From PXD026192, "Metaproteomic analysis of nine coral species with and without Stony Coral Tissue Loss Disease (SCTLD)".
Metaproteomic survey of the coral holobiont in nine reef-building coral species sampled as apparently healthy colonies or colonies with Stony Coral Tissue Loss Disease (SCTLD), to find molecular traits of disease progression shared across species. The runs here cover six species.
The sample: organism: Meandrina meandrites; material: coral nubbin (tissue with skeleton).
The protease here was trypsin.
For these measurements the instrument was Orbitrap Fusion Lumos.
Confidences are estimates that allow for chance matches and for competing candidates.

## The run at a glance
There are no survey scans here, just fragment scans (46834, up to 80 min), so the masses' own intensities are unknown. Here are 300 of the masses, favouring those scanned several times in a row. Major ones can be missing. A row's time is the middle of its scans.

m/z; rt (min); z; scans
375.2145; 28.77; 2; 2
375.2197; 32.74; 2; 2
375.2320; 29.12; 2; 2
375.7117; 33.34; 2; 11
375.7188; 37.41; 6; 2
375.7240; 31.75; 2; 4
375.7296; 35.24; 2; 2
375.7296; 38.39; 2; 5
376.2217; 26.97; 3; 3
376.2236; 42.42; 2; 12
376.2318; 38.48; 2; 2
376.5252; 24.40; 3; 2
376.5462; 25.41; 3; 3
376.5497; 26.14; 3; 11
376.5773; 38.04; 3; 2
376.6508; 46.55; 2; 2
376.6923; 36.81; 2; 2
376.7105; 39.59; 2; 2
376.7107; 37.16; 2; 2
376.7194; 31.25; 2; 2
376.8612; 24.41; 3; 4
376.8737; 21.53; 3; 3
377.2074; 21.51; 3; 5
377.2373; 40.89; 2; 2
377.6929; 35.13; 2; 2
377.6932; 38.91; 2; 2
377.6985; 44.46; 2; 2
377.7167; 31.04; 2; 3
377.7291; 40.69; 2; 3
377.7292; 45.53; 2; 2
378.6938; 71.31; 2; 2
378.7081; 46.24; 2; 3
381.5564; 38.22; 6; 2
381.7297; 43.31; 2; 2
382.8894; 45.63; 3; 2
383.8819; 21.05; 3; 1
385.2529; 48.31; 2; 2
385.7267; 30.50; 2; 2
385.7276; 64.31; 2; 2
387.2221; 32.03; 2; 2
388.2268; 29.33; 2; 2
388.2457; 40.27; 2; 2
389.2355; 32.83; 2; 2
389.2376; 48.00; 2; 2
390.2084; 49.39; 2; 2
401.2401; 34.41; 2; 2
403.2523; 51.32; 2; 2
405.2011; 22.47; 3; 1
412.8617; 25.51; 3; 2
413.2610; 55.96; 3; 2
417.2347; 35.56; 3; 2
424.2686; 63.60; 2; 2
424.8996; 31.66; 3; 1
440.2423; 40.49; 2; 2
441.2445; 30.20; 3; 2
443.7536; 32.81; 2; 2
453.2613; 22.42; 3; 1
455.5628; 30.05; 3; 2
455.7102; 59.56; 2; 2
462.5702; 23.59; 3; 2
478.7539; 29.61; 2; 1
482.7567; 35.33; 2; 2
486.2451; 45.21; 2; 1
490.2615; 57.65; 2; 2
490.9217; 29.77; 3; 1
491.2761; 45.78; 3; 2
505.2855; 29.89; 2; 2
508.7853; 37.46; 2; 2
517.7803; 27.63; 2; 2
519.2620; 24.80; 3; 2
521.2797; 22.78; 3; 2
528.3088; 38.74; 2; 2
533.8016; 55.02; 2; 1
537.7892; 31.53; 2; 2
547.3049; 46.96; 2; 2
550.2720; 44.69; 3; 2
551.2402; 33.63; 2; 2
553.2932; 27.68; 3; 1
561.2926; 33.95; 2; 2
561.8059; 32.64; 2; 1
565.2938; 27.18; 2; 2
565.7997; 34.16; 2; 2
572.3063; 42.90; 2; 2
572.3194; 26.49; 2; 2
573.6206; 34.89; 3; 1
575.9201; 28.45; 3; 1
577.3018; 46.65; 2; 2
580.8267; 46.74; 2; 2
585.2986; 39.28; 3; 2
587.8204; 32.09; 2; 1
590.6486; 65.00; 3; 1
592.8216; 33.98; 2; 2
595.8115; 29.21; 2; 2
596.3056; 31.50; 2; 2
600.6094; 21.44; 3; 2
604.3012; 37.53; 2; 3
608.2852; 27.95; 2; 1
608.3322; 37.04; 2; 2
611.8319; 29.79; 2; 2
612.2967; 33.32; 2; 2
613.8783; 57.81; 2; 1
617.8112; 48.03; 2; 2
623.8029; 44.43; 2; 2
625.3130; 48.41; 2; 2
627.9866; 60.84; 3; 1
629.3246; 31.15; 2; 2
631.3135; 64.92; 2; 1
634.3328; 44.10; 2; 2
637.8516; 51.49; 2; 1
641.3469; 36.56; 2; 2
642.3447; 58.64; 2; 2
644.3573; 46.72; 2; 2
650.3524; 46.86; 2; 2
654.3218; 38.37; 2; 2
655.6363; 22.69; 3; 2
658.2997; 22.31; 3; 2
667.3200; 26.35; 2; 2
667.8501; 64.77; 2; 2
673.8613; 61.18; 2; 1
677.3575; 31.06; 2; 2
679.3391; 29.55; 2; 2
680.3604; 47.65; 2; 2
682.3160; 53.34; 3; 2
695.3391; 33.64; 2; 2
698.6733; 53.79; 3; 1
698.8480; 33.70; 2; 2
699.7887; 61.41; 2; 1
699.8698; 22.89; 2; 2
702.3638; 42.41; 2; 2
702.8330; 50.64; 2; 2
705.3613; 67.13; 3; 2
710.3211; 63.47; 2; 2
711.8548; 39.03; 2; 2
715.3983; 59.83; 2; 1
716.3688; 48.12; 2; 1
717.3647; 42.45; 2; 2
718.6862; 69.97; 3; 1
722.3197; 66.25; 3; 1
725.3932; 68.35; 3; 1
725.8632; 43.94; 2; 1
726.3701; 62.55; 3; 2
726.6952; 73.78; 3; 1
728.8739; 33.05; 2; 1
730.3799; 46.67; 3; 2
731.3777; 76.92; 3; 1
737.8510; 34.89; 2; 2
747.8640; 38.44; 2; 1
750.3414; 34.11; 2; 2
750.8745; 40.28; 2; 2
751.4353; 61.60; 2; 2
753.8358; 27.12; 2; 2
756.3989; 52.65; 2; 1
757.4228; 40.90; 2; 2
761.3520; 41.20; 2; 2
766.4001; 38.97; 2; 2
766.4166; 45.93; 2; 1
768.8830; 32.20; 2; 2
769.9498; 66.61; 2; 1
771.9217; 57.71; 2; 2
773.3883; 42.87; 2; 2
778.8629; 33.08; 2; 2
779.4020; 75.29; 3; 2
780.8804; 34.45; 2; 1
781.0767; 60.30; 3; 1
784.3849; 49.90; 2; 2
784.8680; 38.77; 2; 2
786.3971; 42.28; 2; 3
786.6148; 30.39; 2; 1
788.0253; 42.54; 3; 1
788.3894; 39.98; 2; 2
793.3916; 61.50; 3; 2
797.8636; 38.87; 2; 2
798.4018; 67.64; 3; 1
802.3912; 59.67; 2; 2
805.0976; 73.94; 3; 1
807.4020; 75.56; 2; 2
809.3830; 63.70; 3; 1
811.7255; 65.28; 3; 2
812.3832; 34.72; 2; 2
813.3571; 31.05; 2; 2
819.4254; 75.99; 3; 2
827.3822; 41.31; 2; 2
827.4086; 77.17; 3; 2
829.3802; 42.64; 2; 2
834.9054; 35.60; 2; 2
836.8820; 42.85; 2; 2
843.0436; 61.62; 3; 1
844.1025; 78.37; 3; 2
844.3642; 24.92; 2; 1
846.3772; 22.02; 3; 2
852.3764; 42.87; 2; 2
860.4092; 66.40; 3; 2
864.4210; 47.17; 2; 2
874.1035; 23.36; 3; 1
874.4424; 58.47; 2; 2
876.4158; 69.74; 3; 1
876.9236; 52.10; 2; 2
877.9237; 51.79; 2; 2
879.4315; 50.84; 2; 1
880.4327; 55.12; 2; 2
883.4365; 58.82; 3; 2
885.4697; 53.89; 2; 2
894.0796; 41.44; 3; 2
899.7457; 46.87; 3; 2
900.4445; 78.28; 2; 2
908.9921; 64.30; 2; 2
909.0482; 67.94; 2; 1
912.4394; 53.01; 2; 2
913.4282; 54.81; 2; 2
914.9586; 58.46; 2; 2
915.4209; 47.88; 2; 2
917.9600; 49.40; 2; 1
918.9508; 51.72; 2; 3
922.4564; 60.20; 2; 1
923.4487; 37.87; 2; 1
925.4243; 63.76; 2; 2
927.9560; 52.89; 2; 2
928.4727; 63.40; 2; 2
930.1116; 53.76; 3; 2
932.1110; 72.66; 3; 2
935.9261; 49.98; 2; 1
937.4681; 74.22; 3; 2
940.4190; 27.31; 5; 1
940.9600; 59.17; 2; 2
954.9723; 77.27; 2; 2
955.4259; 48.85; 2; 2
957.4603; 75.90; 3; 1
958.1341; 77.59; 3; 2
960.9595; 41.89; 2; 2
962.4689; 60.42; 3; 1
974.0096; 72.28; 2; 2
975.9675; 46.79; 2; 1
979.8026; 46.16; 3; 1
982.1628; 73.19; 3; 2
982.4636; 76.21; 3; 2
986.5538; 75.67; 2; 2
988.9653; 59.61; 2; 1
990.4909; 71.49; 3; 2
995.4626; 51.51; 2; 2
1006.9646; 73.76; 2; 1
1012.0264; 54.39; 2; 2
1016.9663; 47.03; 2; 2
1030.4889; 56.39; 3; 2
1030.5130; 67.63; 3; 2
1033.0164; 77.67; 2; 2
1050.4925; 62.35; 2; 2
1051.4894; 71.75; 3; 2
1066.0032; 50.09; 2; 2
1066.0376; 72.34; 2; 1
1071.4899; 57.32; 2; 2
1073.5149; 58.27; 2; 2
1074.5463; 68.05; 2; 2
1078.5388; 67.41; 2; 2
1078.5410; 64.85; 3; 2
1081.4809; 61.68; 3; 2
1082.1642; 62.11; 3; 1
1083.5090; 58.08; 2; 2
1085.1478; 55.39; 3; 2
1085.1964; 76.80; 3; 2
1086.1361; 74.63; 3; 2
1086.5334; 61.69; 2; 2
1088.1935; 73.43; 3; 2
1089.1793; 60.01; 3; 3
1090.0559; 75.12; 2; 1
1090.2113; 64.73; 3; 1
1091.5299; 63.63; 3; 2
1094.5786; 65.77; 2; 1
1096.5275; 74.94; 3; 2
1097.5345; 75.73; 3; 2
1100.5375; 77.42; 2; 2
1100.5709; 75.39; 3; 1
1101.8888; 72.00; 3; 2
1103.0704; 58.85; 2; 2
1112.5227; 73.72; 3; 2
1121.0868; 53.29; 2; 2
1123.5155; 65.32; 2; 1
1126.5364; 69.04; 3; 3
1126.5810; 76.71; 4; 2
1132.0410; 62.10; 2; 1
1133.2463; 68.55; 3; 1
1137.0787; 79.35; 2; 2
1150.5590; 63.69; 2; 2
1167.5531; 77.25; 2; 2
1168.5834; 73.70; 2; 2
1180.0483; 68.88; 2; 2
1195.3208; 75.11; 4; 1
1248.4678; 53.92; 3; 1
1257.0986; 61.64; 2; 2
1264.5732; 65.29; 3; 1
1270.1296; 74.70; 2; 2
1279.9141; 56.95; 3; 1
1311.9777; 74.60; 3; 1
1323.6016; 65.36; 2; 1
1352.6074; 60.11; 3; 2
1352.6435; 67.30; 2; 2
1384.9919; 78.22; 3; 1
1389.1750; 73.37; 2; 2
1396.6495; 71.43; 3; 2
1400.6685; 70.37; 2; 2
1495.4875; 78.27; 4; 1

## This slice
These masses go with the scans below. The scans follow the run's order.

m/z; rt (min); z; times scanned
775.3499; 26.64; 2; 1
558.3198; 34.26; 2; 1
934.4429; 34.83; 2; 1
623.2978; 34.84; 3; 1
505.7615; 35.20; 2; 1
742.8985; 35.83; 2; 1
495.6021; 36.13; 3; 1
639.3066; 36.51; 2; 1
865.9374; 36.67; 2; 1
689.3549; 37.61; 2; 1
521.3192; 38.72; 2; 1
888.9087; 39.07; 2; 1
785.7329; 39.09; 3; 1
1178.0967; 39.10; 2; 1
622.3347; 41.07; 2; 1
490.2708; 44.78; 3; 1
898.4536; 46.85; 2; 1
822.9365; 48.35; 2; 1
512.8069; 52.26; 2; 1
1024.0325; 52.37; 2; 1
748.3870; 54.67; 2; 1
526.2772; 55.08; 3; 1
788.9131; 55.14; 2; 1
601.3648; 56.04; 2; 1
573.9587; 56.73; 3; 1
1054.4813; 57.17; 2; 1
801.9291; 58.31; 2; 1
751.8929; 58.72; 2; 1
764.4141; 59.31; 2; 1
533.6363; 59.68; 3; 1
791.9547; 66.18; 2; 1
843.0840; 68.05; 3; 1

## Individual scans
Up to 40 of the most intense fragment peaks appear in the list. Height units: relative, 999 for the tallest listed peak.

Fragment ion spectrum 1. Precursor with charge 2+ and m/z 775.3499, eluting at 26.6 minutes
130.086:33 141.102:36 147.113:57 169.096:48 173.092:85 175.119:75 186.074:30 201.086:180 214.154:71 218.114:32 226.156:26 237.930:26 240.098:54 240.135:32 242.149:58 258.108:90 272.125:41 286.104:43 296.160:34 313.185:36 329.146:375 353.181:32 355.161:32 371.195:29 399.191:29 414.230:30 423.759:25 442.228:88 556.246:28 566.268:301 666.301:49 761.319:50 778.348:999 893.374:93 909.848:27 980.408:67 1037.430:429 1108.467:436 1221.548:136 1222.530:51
Assignment: AEQLAGSDPDYNNR (confidence 99%)
Marked peaks: {"y1 +R": 175.119, "y4 +YNN": 566.268, "y6 +PD": 778.348, "y7 +D": 893.374, "y8 +S": 980.408, "y9 +G": 1037.430, "y10 +A": 1108.467, "y11 +L": 1221.548, "b2 +AE": 201.086, "b3 +Q": 329.146, "b4 +L": 442.228, "y6-NH3": 761.319, "y12-H2O^2": 666.301, "a2": 173.092, "internal-QL-CO": 214.154, "internal-EQ-H2O": 240.098, "internal-QL": 242.149, "internal-EQ": 258.108, "internal-QLA": 313.185, "internal-EQL-H2O": 353.181, "internal-EQL": 371.195}

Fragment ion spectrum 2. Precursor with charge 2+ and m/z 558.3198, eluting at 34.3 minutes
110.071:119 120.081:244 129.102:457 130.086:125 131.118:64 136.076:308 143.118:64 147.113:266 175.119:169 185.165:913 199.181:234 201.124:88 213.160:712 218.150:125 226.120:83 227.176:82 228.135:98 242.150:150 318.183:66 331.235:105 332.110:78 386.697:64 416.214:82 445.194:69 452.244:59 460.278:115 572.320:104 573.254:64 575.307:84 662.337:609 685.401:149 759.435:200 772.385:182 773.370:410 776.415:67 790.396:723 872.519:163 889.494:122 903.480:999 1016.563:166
Assignment: VLIQSDELAK (confidence 99%)
Marked peaks: {"y1 +K": 147.113, "y2 +A": 218.150, "y3 +L": 331.235, "y4 +E": 460.278, "y5 +D": 575.307, "y6 +S": 662.337, "y7 +Q": 790.396, "y8 +I": 903.480, "y8^2": 452.244, "y9 +L": 1016.563, "b2 +VL": 213.160, "y1-H2O": 129.102, "y1-NH3": 130.086, "y2-NH3": 201.124, "y7-H2O": 772.385, "y7-NH3": 773.370, "y7-H2O^2": 386.697, "a2": 185.165, "internal-LI-CO": 199.181, "internal-LI": 227.176, "internal-IQ": 242.150, "internal-SDE": 332.110, "internal-SDEL": 445.194}

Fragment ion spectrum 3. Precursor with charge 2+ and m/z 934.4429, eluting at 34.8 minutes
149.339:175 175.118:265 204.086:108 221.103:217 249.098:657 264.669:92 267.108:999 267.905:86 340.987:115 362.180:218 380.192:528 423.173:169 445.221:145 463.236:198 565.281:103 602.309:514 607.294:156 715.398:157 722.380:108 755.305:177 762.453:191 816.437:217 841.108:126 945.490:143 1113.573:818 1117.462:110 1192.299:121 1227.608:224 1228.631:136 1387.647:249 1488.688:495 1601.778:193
Assignment: EHITC(+57.02)NPAETIPMAQR (confidence 99%)
Marked peaks: {"y1 +R": 175.118, "y5": 602.309, "y6 +I": 715.398, "y7 +T": 816.437, "y8 +E": 945.490, "y10 +PA": 1113.573, "y11 +N": 1227.608, "y12 +C(+57.02)": 1387.647, "y13 +T": 1488.688, "y14 +I": 1601.778, "b2 +EH": 267.108, "b3 +I": 380.192, "b6 +TC(+57.02)N": 755.305, "b2-H2O": 249.098, "b3-H2O": 362.180, "b4-H2O": 463.236}

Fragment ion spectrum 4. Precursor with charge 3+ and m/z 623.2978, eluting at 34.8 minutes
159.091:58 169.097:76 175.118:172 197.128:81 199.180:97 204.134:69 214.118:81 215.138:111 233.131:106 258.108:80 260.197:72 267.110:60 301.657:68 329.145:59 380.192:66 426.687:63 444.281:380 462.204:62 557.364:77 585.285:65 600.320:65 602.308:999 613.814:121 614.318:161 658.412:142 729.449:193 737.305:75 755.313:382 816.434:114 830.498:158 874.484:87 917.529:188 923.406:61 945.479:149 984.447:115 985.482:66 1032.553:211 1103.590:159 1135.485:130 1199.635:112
Same neutral mass as scan 3, in a different charge state and at about the same time. Recurring here: scan 3's b2, b3, b6, y1, y5, y7 and y8.
Assignment: EHITC(+57.02)NPAETIPMAQR (confidence 99%)
Marked peaks: {"y1 +R": 175.118, "y5": 602.308, "y5^2": 301.657, "y7 +TI": 816.434, "y8 +E": 945.479, "y11^2 +NPA": 614.318, "b2 +EH": 267.110, "b3 +I": 380.192, "b6 +TC(+57.02)N": 755.313, "b7^2 +P": 426.687, "b8 +A": 923.406, "b8^2": 462.204, "y5-NH3": 585.285, "b6-H2O": 737.305, "b10-H2O": 1135.485, "internal-PA": 169.097, "internal-IT-H2O": 197.128, "internal-IT": 215.138}

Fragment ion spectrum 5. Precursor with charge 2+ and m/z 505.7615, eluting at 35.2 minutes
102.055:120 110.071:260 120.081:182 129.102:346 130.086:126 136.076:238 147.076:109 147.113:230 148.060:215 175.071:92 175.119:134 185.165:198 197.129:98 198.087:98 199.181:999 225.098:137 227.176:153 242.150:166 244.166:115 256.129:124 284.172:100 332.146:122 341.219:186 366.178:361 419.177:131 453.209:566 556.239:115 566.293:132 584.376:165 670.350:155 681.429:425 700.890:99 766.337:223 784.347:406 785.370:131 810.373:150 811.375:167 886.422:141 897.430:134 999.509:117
Assignment: LIDLHSPSE (confidence 99%)
Marked peaks: {"y1 +E": 148.060, "y3 +PS": 332.146, "y4 +S": 419.177, "y5 +H": 556.239, "y7 +DL": 784.347, "y8 +I": 897.430, "b2 +LI": 227.176, "y7-H2O": 766.337, "a2": 199.181, "internal-DLH": 366.178, "internal-DLHS": 453.209, "immonium E": 102.055, "immonium H": 110.071}

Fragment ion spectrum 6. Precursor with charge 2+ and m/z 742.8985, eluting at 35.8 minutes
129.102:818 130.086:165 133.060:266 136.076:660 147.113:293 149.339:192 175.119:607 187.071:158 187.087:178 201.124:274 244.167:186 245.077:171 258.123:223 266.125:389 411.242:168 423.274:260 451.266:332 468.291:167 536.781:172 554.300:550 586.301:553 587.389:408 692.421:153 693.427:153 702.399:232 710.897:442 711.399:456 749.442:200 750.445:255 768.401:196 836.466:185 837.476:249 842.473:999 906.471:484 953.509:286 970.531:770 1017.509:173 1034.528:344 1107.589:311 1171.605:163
Assignment: LSIHQGM(+15.99)DVILSR (confidence 99%)
Marked peaks: {"y1 +R": 175.119, "y5": 587.389, "y8 +GM(+15.99)D": 906.471, "y9 +Q": 1034.528, "y10^2 +H": 586.301, "b2 +LS": 201.124, "b4 +IH": 451.266, "y8-CH4SO": 842.473, "y9-CH4SO": 970.531, "y9-NH3": 1017.509, "y10-CH4SO": 1107.589, "y10-CH4SO^2": 554.300, "a4": 423.274, "prec-CH4SO^2": 710.897, "prec-CH4SO^2 iso1": 711.399}

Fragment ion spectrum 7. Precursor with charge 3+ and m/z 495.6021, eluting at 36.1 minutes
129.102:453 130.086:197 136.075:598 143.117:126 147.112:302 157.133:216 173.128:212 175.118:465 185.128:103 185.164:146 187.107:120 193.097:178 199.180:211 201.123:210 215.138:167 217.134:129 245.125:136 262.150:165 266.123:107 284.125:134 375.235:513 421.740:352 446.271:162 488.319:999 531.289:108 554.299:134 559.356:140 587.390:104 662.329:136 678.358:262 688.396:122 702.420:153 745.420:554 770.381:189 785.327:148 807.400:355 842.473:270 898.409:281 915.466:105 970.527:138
The same neutral mass as scan 6, at another charge and at about the same time. Recurring here: that scan's b2, y1 and y5.
Assignment: LSIHQGM(+15.99)DVILSR (confidence 99%)
Marked peaks: {"y1 +R": 175.118, "y2 +S": 262.150, "y3 +L": 375.235, "y4 +I": 488.319, "y5 +V": 587.390, "y6 +D": 702.420, "b2 +LS": 201.123, "b8": 898.409, "y2-NH3": 245.125, "y8-CH4SO": 842.473, "y9-CH4SO": 970.527, "b4-H2O^2": 217.134, "a2": 173.128}

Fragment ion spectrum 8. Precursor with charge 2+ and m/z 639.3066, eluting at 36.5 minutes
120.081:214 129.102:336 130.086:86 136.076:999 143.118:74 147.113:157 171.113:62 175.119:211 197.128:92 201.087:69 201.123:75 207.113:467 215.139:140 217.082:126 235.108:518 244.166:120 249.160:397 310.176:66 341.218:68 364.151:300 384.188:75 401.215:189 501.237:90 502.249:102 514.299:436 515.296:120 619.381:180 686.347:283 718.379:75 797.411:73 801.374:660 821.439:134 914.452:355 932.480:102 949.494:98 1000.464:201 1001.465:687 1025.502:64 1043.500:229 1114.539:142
Assignment: unassigned

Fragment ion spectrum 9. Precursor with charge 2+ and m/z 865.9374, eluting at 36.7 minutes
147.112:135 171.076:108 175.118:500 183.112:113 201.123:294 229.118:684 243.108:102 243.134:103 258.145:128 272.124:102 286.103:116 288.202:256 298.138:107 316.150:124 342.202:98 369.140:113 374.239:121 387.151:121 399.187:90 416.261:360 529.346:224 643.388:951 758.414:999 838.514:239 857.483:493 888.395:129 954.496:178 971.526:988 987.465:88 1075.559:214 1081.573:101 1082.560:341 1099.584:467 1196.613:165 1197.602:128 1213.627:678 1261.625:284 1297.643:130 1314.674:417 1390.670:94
Assignment: IDSTTNQNVDNLQIR (confidence 99%)
Marked peaks: {"y1 +R": 175.118, "y2 +I": 288.202, "y3 +Q": 416.261, "y4 +L": 529.346, "y5 +N": 643.388, "y6 +D": 758.414, "y7 +V": 857.483, "y8 +N": 971.526, "y9 +Q": 1099.584, "y10 +N": 1213.627, "y11 +T": 1314.674, "b2 +ID": 229.118, "b3 +S": 316.150, "y8-NH3": 954.496, "y9-H2O": 1081.573, "y9-NH3": 1082.560, "y11-NH3": 1297.643, "b3-H2O": 298.138, "b4-H2O": 399.187, "a2": 201.123, "internal-NQ": 243.108}

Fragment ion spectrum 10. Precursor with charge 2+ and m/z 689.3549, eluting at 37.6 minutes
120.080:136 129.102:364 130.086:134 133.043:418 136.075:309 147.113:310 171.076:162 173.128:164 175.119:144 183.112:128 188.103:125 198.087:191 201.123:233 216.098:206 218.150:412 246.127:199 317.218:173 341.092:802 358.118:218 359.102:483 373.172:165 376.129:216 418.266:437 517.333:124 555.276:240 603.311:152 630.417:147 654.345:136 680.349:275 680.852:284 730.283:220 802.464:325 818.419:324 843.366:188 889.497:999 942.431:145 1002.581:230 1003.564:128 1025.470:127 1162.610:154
Assignment: QSC(+57.02)VTGDLVTVAK (confidence 99%)
Marked peaks: {"y1 +K": 147.113, "y2 +A": 218.150, "y3 +V": 317.218, "y4 +T": 418.266, "y5 +V": 517.333, "y6 +L": 630.417, "y8 +GD": 802.464, "y10 +VT": 1002.581, "y11 +C(+57.02)": 1162.610, "b2 +QS": 216.098, "b3 +C(+57.02)": 376.129, "y1-H2O": 129.102, "y1-NH3": 130.086, "y2-NH3": 201.123, "b2-H2O": 198.087, "b3-H2O": 358.118, "b3-NH3": 359.102, "b7-H2O": 730.283, "b8-H2O": 843.366, "b9-H2O": 942.431, "a2": 188.103, "prec-H2O^2": 680.349, "internal-VTGD": 373.172, "immonium C(cam)": 133.043, "prec-H2O^2 iso1": 680.852}

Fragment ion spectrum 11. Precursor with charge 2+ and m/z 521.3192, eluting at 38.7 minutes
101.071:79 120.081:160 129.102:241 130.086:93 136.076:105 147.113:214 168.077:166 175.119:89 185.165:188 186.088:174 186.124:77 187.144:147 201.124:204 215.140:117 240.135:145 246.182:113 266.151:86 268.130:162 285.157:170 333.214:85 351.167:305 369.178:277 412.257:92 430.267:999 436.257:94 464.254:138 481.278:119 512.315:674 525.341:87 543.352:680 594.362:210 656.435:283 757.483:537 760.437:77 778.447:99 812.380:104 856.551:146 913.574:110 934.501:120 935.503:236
Assignment: QGVTILPSVK (confidence 99%)
Marked peaks: {"y1 +K": 147.113, "y2 +V": 246.182, "y3 +S": 333.214, "y4 +P": 430.267, "y5 +L": 543.352, "y6 +I": 656.435, "y7 +T": 757.483, "y8 +V": 856.551, "y9 +G": 913.574, "b2 +QG": 186.088, "b3 +V": 285.157, "y1-H2O": 129.102, "y1-NH3": 130.086, "y4-H2O": 412.257, "y5-H2O": 525.341, "b2-H2O": 168.077, "b3-NH3": 268.130, "b4-NH3": 369.178, "b5-H2O": 481.278, "b6-H2O": 594.362, "b8-H2O": 778.447, "a1": 101.071, "prec-H2O^2": 512.315, "internal-TI-CO": 187.144, "internal-VT": 201.124, "internal-TI": 215.140}

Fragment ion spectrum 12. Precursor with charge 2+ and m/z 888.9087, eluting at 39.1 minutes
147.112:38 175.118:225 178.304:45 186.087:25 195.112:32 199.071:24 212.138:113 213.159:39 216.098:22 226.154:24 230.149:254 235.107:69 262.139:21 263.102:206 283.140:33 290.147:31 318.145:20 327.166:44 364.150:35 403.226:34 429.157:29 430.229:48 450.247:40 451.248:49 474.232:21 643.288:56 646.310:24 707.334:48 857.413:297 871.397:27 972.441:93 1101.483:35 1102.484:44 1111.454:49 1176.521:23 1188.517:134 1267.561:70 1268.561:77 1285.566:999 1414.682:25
Assignment: FDTKPSEDGSYFIDR (confidence 99%)
Marked peaks: {"y1 +R": 175.118, "y2 +D": 290.147, "y3 +I": 403.226, "y7": 857.413, "y8 +D": 972.441, "y9 +E": 1101.483, "y10 +S": 1188.517, "y11 +P": 1285.566, "y11^2": 643.288, "y12^2 +K": 707.334, "b2 +FD": 263.102, "b3 +T": 364.150, "y11-H2O": 1267.561, "b4-H2O": 474.232, "a2": 235.107, "internal-TK-H2O": 212.138, "internal-KP": 226.154, "internal-TK": 230.149, "y9 iso1": 1102.484, "y11-H2O iso1": 1268.561}

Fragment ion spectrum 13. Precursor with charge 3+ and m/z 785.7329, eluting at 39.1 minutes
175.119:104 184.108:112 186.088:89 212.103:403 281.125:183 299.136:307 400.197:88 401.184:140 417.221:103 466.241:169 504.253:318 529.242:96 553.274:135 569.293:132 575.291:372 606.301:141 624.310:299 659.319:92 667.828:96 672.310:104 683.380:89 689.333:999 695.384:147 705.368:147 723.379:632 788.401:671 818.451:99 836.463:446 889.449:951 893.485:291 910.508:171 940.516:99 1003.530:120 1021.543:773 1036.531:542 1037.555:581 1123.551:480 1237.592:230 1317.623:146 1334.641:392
Assignment: GTGLHSAVLGQPNSFTVNASNAGR (confidence 99%)
Marked peaks: {"y1 +R": 175.119, "y4 +NAG": 417.221, "y5 +S": 504.253, "y6 +A": 575.291, "y7 +N": 689.333, "y8 +V": 788.401, "y9 +T": 889.449, "y11 +SF": 1123.551, "y12 +N": 1237.592, "y13 +P": 1334.641, "y13^2": 667.828, "b5": 466.241, "b6 +S": 553.274, "b7 +A": 624.310, "b8 +V": 723.379, "b9 +L": 836.463, "b10 +G": 893.485, "b11 +Q": 1021.543, "y4-NH3": 400.197, "y7-NH3": 672.310, "y13-NH3": 1317.623, "y13-NH3^2": 659.319, "b7-H2O": 606.301, "b8-H2O": 705.368, "b9-H2O": 818.451, "b11-H2O": 1003.530, "a8": 695.384, "internal-PN-CO": 184.108, "internal-GQ": 186.088, "internal-PN": 212.103, "internal-PNS-H2O": 281.125, "internal-PNS": 299.136}

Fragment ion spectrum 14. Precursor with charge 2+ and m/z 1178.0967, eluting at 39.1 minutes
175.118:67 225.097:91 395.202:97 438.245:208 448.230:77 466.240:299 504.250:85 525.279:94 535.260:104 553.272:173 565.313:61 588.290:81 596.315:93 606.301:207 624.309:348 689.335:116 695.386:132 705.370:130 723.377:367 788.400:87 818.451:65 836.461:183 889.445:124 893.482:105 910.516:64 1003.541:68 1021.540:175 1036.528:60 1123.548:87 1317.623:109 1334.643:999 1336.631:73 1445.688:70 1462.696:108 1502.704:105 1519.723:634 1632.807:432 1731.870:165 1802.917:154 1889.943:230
Same neutral mass as scan 13, at another charge and at about the same time. Recurring here: that scan's b11, y1, y5, y7, y8, y9, y11 and y13.
Assignment: GTGLHSAVLGQPNSFTVNASNAGR (confidence 99%)
Marked peaks: {"y1 +R": 175.118, "y5": 504.250, "y7 +NA": 689.335, "y8 +V": 788.400, "y9 +T": 889.445, "y11 +SF": 1123.548, "y13 +PN": 1334.643, "y14 +Q": 1462.696, "y15 +G": 1519.723, "y16 +L": 1632.807, "y17 +V": 1731.870, "y18 +A": 1802.917, "y19 +S": 1889.943, "b5": 466.240, "b6 +S": 553.272, "b7 +A": 624.309, "b8 +V": 723.377, "b9 +L": 836.461, "b10 +G": 893.482, "b11 +Q": 1021.540, "y13-NH3": 1317.623, "y15-NH3": 1502.704, "b5-H2O": 448.230, "b6-H2O": 535.260, "b7-H2O": 606.301, "b8-H2O": 705.370, "b9-H2O": 818.451, "a5": 438.245, "a6": 525.279, "a7": 596.315, "a8": 695.386, "internal-HS": 225.097, "internal-GLHS": 395.202}

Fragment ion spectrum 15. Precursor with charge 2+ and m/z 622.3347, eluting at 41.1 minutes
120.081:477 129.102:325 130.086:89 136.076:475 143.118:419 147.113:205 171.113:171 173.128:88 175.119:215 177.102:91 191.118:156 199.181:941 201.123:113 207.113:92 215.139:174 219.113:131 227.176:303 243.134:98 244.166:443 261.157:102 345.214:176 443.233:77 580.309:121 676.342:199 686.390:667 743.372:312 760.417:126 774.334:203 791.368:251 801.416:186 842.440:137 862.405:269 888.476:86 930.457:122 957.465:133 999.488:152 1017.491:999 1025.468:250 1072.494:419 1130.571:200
Assignment: ILSEDPLMTPK (confidence 99%)
Marked peaks: {"y1 +K": 147.113, "y2 +P": 244.166, "y3 +T": 345.214, "y6 +PLM": 686.390, "y7 +D": 801.416, "y8 +E": 930.457, "y9 +S": 1017.491, "y10 +L": 1130.571, "b2 +IL": 227.176, "y1-H2O": 129.102, "y1-NH3": 130.086, "y9-H2O": 999.488, "a2": 199.181, "internal-LS-CO": 173.128, "internal-LS": 201.123, "internal-PLMT": 443.233}

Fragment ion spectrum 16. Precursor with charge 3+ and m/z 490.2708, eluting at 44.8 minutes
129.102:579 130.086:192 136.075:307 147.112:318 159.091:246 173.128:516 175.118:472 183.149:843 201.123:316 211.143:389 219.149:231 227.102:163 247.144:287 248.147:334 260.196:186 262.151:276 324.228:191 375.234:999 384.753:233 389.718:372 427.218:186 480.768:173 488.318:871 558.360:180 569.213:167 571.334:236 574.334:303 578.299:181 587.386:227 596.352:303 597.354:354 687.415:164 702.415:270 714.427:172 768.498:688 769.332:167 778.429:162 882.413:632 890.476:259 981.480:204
Against scan 6, the neutral mass is about 15.99 Da lighter. The peaks in common include that scan's b2, y1 and y5. Moved by the same mass, divided by the ion's charge: that scan's y8 to 890.476, y10^2 to 578.299.
Assignment: LSIHQGMDVILSR (confidence 99%)
Marked peaks: {"y1 +R": 175.118, "y2 +S": 262.151, "y3 +L": 375.234, "y4 +I": 488.318, "y5 +V": 587.386, "y6 +D": 702.415, "y8 +GM": 890.476, "y10^2 +HQ": 578.299, "b2 +LS": 201.123, "b8": 882.413, "b9 +V": 981.480, "a2": 173.128}

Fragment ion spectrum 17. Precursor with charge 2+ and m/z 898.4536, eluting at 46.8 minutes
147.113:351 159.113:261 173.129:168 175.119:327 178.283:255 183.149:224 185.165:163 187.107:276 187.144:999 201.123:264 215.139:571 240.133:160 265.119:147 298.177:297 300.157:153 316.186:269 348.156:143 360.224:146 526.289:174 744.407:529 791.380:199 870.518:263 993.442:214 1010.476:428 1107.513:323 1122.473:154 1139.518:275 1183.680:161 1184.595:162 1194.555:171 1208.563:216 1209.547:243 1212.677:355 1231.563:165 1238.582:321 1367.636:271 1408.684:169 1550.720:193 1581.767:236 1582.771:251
Assignment: TITLEVEPSDSIENVK and a sodium ion in place of a proton (+21.982 Da), position not fixed by the fragments (confidence 90%)
Marked peaks: {"y1 +K": 147.113, "y3 +NV": 360.224, "y9": 1010.476, "y10 +E": 1139.518, "y11 +V": 1238.582, "y12 +E": 1367.636, "y14 +TL": 1581.767, "y14^2": 791.380, "b2 +TI": 215.139, "b3 +T": 316.186, "b10": 1107.513, "b11 +S": 1194.555, "b14 +IEN": 1550.720, "y9-NH3": 993.442, "b3-H2O": 298.177, "a2": 187.144, "internal-SI-CO": 173.129, "internal-SI": 201.123, "y14 iso1": 1582.771}

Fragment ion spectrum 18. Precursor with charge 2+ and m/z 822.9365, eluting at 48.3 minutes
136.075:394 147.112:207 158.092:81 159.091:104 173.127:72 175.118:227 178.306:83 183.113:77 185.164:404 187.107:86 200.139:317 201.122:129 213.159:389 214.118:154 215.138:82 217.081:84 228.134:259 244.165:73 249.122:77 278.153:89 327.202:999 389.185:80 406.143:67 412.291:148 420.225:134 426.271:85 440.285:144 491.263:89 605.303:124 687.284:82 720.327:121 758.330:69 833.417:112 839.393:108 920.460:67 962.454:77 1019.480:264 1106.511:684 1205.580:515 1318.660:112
Assignment: IVNIVSGELN(+0.98)NAAAMK (confidence 95%)
Marked peaks: {"y1 +K": 147.112, "y2 +M": 278.153, "y4 +AA": 420.225, "y5 +A": 491.263, "y6 +N": 605.303, "y7 +N(+0.98)": 720.327, "y8 +L": 833.417, "y9 +E": 962.454, "y10 +G": 1019.480, "y11 +S": 1106.511, "y12 +V": 1205.580, "y13 +I": 1318.660, "b2 +IV": 213.159, "b3 +N": 327.202, "b4 +I": 440.285, "a2": 185.164, "a4": 412.291, "internal-VS": 187.107, "internal-NI-CO": 200.139, "internal-VN": 214.118, "internal-NI": 228.134, "internal-VNIV": 426.271}

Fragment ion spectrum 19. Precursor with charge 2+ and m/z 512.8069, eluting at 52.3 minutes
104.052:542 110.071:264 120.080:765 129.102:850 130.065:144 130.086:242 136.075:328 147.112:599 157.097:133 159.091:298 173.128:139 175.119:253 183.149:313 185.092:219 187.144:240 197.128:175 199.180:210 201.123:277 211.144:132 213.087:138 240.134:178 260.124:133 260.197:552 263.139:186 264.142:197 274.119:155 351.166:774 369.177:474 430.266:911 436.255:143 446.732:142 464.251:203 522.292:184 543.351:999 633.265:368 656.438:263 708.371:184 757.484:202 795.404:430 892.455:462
Relative to scan 11, the neutral mass is about 17.02 Da lighter. Recurring here: that scan's y1, y4, y5, y6 and y7.
Assignment: (-17.03)-QGVTILPSVK (confidence 99%)
Marked peaks: {"y1 +K": 147.112, "y4 +PSV": 430.266, "y5 +L": 543.351, "y6 +I": 656.438, "y7 +T": 757.484, "b4": 369.177, "y1-H2O": 129.102, "y1-NH3": 130.086, "b4-H2O": 351.166, "b5-H2O": 464.251, "a3": 240.134}

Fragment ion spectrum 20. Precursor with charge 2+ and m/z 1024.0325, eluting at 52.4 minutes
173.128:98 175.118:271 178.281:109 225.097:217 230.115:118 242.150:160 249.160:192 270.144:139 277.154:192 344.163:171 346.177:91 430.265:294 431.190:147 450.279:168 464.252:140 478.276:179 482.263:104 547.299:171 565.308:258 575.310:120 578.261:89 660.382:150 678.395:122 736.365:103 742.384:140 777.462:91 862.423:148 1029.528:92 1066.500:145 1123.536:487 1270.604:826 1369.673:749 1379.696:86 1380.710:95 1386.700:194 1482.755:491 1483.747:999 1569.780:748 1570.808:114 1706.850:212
Assignment: IGAVHSIVFGGFSAESLAER (confidence 99%)
Marked peaks: {"y1 +R": 175.118, "y5": 575.310, "y8 +SAE": 862.423, "y11 +GGF": 1123.536, "y12 +F": 1270.604, "y13 +V": 1369.673, "y14 +I": 1482.755, "y15 +S": 1569.780, "y16 +H": 1706.850, "b3 +IGA": 242.150, "b5 +VH": 478.276, "b6 +S": 565.308, "b7 +I": 678.395, "b8 +V": 777.462, "b6-H2O": 547.299, "b7-H2O": 660.382, "a5": 450.279, "internal-HS": 225.097}

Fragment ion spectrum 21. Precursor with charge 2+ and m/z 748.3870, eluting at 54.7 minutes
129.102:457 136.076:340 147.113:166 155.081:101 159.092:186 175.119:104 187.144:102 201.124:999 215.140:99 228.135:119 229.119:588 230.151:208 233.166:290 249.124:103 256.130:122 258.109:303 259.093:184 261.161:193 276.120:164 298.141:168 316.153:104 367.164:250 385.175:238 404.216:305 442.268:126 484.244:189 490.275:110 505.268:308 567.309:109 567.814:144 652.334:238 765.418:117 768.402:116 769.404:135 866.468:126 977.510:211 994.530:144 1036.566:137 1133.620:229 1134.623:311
Assignment: DLSSVQTLFTKQE (confidence 99%)
Marked peaks: {"y2 +QE": 276.120, "y3 +K": 404.216, "y4 +T": 505.268, "y5 +F": 652.334, "y6 +L": 765.418, "y7 +T": 866.468, "y8 +Q": 994.530, "b2 +DL": 229.119, "b3 +S": 316.153, "y2-H2O": 258.109, "y2-NH3": 259.093, "b3-H2O": 298.141, "b4-H2O": 385.175, "b5-H2O": 484.244, "a2": 201.124, "internal-TL-CO": 187.144, "internal-TL": 215.140, "internal-VQ": 228.135, "internal-TK": 230.151, "internal-LF-CO": 233.166, "internal-FT": 249.124, "internal-LF": 261.161, "internal-VQTL": 442.268}

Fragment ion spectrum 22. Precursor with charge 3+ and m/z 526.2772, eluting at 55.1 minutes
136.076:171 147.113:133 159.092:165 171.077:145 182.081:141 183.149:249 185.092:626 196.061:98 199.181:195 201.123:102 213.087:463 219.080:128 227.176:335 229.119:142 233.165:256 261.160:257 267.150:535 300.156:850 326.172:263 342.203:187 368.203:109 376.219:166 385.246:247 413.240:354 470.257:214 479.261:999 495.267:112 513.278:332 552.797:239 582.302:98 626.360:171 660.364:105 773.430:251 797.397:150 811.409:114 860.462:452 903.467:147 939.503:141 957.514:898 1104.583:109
Assignment: DPIFFPSFIHTQK (confidence 99%)
Marked peaks: {"y1 +K": 147.113, "y3 +TQ": 376.219, "y4 +H": 513.278, "y5 +I": 626.360, "y6 +F": 773.430, "y7 +S": 860.462, "y8 +P": 957.514, "y8^2": 479.261, "y9 +F": 1104.583, "y9^2": 552.797, "b2 +DP": 213.087, "b3 +I": 326.172, "y4-H2O": 495.267, "y8-H2O": 939.503, "y8-H2O^2": 470.257, "a2": 185.092, "internal-IF-CO": 233.165, "internal-IF": 261.160, "internal-PSFIH": 582.302}

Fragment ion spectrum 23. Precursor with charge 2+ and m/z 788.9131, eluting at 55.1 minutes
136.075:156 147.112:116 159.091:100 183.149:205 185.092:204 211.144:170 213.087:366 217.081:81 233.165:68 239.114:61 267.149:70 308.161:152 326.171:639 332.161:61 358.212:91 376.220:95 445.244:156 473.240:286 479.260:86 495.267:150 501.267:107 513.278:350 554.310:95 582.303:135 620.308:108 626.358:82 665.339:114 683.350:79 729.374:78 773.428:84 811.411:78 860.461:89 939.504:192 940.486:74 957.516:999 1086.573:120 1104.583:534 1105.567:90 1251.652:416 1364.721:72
The same neutral mass as scan 22, in a different charge state and at about the same time. The peaks in common include that scan's y3, y4, y5, y6, y7, y8, y8^2 and y9.
Assignment: DPIFFPSFIHTQK (confidence 99%)
Marked peaks: {"y1 +K": 147.112, "y3 +TQ": 376.220, "y4 +H": 513.278, "y5 +I": 626.358, "y6 +F": 773.428, "y7 +S": 860.461, "y8 +P": 957.516, "y8^2": 479.260, "y9 +F": 1104.583, "y10 +F": 1251.652, "b2 +DP": 213.087, "b3 +I": 326.171, "b4 +F": 473.240, "b5 +F": 620.308, "y3-H2O": 358.212, "y4-H2O": 495.267, "y8-H2O": 939.504, "y8-NH3": 940.486, "y9-H2O": 1086.573, "b3-H2O": 308.161, "a2": 185.092, "a4": 445.244, "internal-PI-CO": 183.149, "internal-PI": 211.144, "internal-HT": 239.114, "internal-FPS": 332.161, "internal-PSFIH": 582.303, "internal-PSFIHT": 683.350}

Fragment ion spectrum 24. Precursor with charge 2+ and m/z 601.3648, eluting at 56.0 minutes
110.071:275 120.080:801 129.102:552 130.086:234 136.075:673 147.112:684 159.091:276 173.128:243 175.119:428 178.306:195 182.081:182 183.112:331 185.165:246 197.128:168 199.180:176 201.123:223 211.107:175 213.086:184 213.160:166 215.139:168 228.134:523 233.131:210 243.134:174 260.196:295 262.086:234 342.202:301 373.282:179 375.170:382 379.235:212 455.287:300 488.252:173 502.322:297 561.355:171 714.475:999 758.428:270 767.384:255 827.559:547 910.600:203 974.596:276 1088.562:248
Assignment: LNM(+15.99)ILVEILK (confidence 99%)
Marked peaks: {"y1 +K": 147.112, "y2 +L": 260.196, "y3 +I": 373.282, "y4 +E": 502.322, "y6 +LV": 714.475, "y7 +I": 827.559, "y8 +M(+15.99)": 974.596, "b2 +LN": 228.134, "b3 +M(+15.99)": 375.170, "b4 +I": 488.252, "y1-H2O": 129.102, "y1-NH3": 130.086, "y8-CH4SO": 910.600, "b2-NH3": 211.107, "internal-LVE": 342.202, "internal-ILVE": 455.287}

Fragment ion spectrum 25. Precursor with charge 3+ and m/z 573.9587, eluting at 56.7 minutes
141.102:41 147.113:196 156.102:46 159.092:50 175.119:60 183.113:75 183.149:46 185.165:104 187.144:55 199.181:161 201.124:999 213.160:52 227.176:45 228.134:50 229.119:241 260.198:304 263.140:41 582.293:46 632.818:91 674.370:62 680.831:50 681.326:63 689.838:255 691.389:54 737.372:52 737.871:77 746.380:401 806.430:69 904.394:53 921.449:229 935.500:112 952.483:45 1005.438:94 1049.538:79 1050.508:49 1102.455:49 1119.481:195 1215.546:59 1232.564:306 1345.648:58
Assignment: no peptide assigned

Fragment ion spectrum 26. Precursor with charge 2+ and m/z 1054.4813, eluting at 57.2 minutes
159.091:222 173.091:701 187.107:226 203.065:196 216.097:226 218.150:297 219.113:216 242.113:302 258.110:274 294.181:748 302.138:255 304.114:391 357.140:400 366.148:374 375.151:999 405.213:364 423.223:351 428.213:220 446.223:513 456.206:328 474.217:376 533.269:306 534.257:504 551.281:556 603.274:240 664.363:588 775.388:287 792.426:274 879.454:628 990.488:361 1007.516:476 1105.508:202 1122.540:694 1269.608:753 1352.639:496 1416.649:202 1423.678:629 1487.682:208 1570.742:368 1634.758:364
Assignment: ATSN(+0.98)VFAM(+15.99)FDQSQIQEFK (confidence 99%)
Marked peaks: {"y2 +FK": 294.181, "y3 +E": 423.223, "y4 +Q": 551.281, "y5 +I": 664.363, "y6 +Q": 792.426, "y7 +S": 879.454, "y8 +Q": 1007.516, "y9 +D": 1122.540, "y10 +F": 1269.608, "y11 +M(+15.99)": 1416.649, "y12 +A": 1487.682, "y13 +F": 1634.758, "b2 +AT": 173.091, "b4 +SN(+0.98)": 375.151, "b5 +V": 474.217, "y3-H2O": 405.213, "y4-H2O": 533.269, "y4-NH3": 534.257, "y6-NH3": 775.388, "y8-NH3": 990.488, "y9-NH3": 1105.508, "y11-CH4SO": 1352.639, "y12-CH4SO": 1423.678, "y13-CH4SO": 1570.742, "b3-H2O": 242.113, "b4-H2O": 357.140, "b5-H2O": 456.206, "b6-H2O": 603.274, "a5": 446.223, "internal-SN(+0.98)": 203.065, "internal-QS": 216.097, "internal-FA": 219.113, "internal-QE": 258.110, "internal-TSN(+0.98)": 304.114, "internal-FAM(+15.99)": 366.148}

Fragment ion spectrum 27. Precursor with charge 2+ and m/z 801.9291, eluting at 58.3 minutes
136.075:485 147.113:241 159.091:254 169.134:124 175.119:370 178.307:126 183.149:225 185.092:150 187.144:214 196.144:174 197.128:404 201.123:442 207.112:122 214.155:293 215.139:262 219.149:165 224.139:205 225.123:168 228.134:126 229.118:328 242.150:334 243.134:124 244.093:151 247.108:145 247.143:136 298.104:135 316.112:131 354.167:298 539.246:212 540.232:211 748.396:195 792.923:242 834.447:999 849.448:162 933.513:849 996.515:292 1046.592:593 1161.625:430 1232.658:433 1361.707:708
Assignment: QLEADIVGVNEIFR (confidence 99%)
Marked peaks: {"y1 +R": 175.119, "y7": 834.447, "y8 +V": 933.513, "y9 +I": 1046.592, "y10 +D": 1161.625, "y11 +A": 1232.658, "y12 +E": 1361.707, "b2 +QL": 242.150, "b2-H2O": 224.139, "b2-NH3": 225.123, "b3-NH3": 354.167, "b5-H2O": 539.246, "b5-NH3": 540.232, "a2": 214.155, "prec-H2O^2": 792.923, "internal-DI-CO": 201.123, "internal-LE-CO": 215.139, "internal-DI": 229.118, "internal-LE": 243.134, "internal-NE": 244.093, "internal-EAD-H2O": 298.104, "internal-EAD": 316.112}

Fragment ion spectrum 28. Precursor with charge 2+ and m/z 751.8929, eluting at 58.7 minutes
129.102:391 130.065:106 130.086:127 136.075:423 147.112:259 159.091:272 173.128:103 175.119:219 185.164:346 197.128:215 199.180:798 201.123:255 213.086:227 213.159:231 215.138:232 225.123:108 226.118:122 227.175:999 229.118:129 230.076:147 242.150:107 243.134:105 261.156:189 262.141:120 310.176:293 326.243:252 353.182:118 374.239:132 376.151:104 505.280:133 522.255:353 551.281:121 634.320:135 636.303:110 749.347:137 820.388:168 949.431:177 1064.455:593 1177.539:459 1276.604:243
Assignment: LLVLDEADEMLNK (confidence 99%)
Marked peaks: {"y1 +K": 147.112, "y2 +N": 261.156, "y3 +L": 374.239, "y4 +M": 505.280, "y5 +E": 634.320, "y6 +D": 749.347, "y7 +A": 820.388, "y8 +E": 949.431, "y9 +D": 1064.455, "y10 +L": 1177.539, "y11 +V": 1276.604, "b2 +LL": 227.175, "b3 +V": 326.243, "y1-H2O": 129.102, "y1-NH3": 130.086, "a2": 199.180, "internal-LV-CO": 185.164, "internal-LD-CO": 201.123, "internal-LV": 213.159, "internal-LD": 229.118}

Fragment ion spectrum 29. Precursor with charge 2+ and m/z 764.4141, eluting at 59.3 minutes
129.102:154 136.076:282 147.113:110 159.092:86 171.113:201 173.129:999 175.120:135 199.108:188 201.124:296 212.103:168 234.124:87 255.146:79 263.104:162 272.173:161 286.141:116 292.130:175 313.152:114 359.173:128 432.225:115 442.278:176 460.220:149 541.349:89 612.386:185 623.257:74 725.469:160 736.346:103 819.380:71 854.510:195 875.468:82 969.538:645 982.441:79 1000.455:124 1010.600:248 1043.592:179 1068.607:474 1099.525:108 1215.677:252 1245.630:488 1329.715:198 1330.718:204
Assignment: TPNFVDELAVGIPR (confidence 99%)
Marked peaks: {"y1 +R": 175.120, "y2 +P": 272.173, "y4 +GI": 442.278, "y5 +V": 541.349, "y6 +A": 612.386, "y7 +L": 725.469, "y8 +E": 854.510, "y9 +D": 969.538, "y10 +V": 1068.607, "y11 +F": 1215.677, "y12 +N": 1329.715, "b2 +TP": 199.108, "b3 +N": 313.152, "b4 +F": 460.220, "y2-NH3": 255.146, "a2": 171.113, "a4": 432.225, "internal-PN": 212.103, "internal-PNF": 359.173, "y12 iso1": 1330.718}

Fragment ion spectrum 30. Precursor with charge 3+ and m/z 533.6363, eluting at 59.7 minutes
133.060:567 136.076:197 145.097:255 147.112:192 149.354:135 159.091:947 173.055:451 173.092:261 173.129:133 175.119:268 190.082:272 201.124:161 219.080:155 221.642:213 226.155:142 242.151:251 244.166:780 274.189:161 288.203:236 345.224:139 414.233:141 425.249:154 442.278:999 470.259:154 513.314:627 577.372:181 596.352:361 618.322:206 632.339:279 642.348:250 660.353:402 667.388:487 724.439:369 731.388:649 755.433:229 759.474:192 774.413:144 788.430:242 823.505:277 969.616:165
Assignment: TALQLDLLAM(+15.99)APGLR (confidence 99%)
Marked peaks: {"y1 +R": 175.119, "y2 +L": 288.203, "y3 +G": 345.224, "y4 +P": 442.278, "y4^2": 221.642, "y5 +A": 513.314, "y6 +M(+15.99)": 660.353, "y7 +A": 731.388, "b2 +TA": 173.092, "b4 +LQ": 414.233, "b6 +LD": 642.348, "b7 +L": 755.433, "y4-NH3": 425.249, "y6-CH4SO": 596.352, "y7-CH4SO": 667.388, "a2": 145.097, "internal-LQLD": 470.259}

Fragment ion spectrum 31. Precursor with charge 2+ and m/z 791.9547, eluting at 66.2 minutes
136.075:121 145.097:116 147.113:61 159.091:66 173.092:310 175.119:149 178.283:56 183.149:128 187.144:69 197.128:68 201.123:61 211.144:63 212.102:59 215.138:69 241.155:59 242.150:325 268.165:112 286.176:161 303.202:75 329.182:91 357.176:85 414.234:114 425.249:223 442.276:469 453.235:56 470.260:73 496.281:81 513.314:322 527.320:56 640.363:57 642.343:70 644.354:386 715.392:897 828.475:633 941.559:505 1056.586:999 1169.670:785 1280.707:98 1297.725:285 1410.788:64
Relative to scan 30, this peptide measures about 15.99 Da lighter. Recurring here: that scan's b2, b4, b6, y1, y4 and y5. Moved by the same mass: that scan's y6 to 644.354, y7 to 715.392.
Assignment: TALQLDLLAMAPGLR (confidence 99%)
Marked peaks: {"y1 +R": 175.119, "y4 +PGL": 442.276, "y5 +A": 513.314, "y6 +M": 644.354, "y7 +A": 715.392, "y8 +L": 828.475, "y9 +L": 941.559, "y10 +D": 1056.586, "y11 +L": 1169.670, "y12 +Q": 1297.725, "b2 +TA": 173.092, "b3 +L": 286.176, "b4 +Q": 414.234, "b5 +L": 527.320, "b6 +D": 642.343, "y4-NH3": 425.249, "y12-NH3": 1280.707, "y12-H2O^2": 640.363, "b3-H2O": 268.165, "a2": 145.097, "internal-LQ": 242.150, "internal-QLD": 357.176, "internal-LQLD": 470.260}

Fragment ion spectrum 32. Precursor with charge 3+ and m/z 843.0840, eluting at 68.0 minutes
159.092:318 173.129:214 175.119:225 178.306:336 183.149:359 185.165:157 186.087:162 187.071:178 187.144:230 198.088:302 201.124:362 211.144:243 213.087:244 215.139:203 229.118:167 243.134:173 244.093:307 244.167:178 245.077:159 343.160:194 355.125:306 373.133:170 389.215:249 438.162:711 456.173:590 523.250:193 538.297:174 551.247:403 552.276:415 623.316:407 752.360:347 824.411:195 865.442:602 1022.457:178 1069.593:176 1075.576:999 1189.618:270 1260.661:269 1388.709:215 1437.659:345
Assignment: unknown

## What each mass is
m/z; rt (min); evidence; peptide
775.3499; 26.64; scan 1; AEQLAGSDPDYNNR
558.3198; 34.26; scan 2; VLIQSDELAK
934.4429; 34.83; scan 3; EHITC(+57.02)NPAETIPMAQR
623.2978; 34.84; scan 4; EHITC(+57.02)NPAETIPMAQR
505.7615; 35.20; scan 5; LIDLHSPSE
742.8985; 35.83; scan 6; LSIHQGM(+15.99)DVILSR
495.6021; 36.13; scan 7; LSIHQGM(+15.99)DVILSR
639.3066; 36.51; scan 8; unknown
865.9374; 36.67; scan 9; IDSTTNQNVDNLQIR
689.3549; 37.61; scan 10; QSC(+57.02)VTGDLVTVAK
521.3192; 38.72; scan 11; QGVTILPSVK
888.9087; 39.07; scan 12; FDTKPSEDGSYFIDR
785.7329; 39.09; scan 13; GTGLHSAVLGQPNSFTVNASNAGR
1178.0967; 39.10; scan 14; GTGLHSAVLGQPNSFTVNASNAGR
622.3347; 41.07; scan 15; ILSEDPLMTPK
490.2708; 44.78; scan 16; LSIHQGMDVILSR
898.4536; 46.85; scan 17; TITLEVEPSDSIENVK plus a sodium ion in place of a proton (+21.982 Da), site not determined
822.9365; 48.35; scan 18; IVNIVSGELN(+0.98)NAAAMK
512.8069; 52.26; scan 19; (-17.03)-QGVTILPSVK
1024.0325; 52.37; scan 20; IGAVHSIVFGGFSAESLAER
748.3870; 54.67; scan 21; DLSSVQTLFTKQE
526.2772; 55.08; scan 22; DPIFFPSFIHTQK
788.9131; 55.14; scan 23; DPIFFPSFIHTQK
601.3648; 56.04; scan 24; LNM(+15.99)ILVEILK
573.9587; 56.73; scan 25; unknown
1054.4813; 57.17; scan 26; ATSN(+0.98)VFAM(+15.99)FDQSQIQEFK
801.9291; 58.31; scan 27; QLEADIVGVNEIFR
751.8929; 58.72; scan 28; LLVLDEADEMLNK
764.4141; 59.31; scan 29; TPNFVDELAVGIPR
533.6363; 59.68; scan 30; TALQLDLLAM(+15.99)APGLR
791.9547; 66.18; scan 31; TALQLDLLAMAPGLR
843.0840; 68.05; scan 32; unknown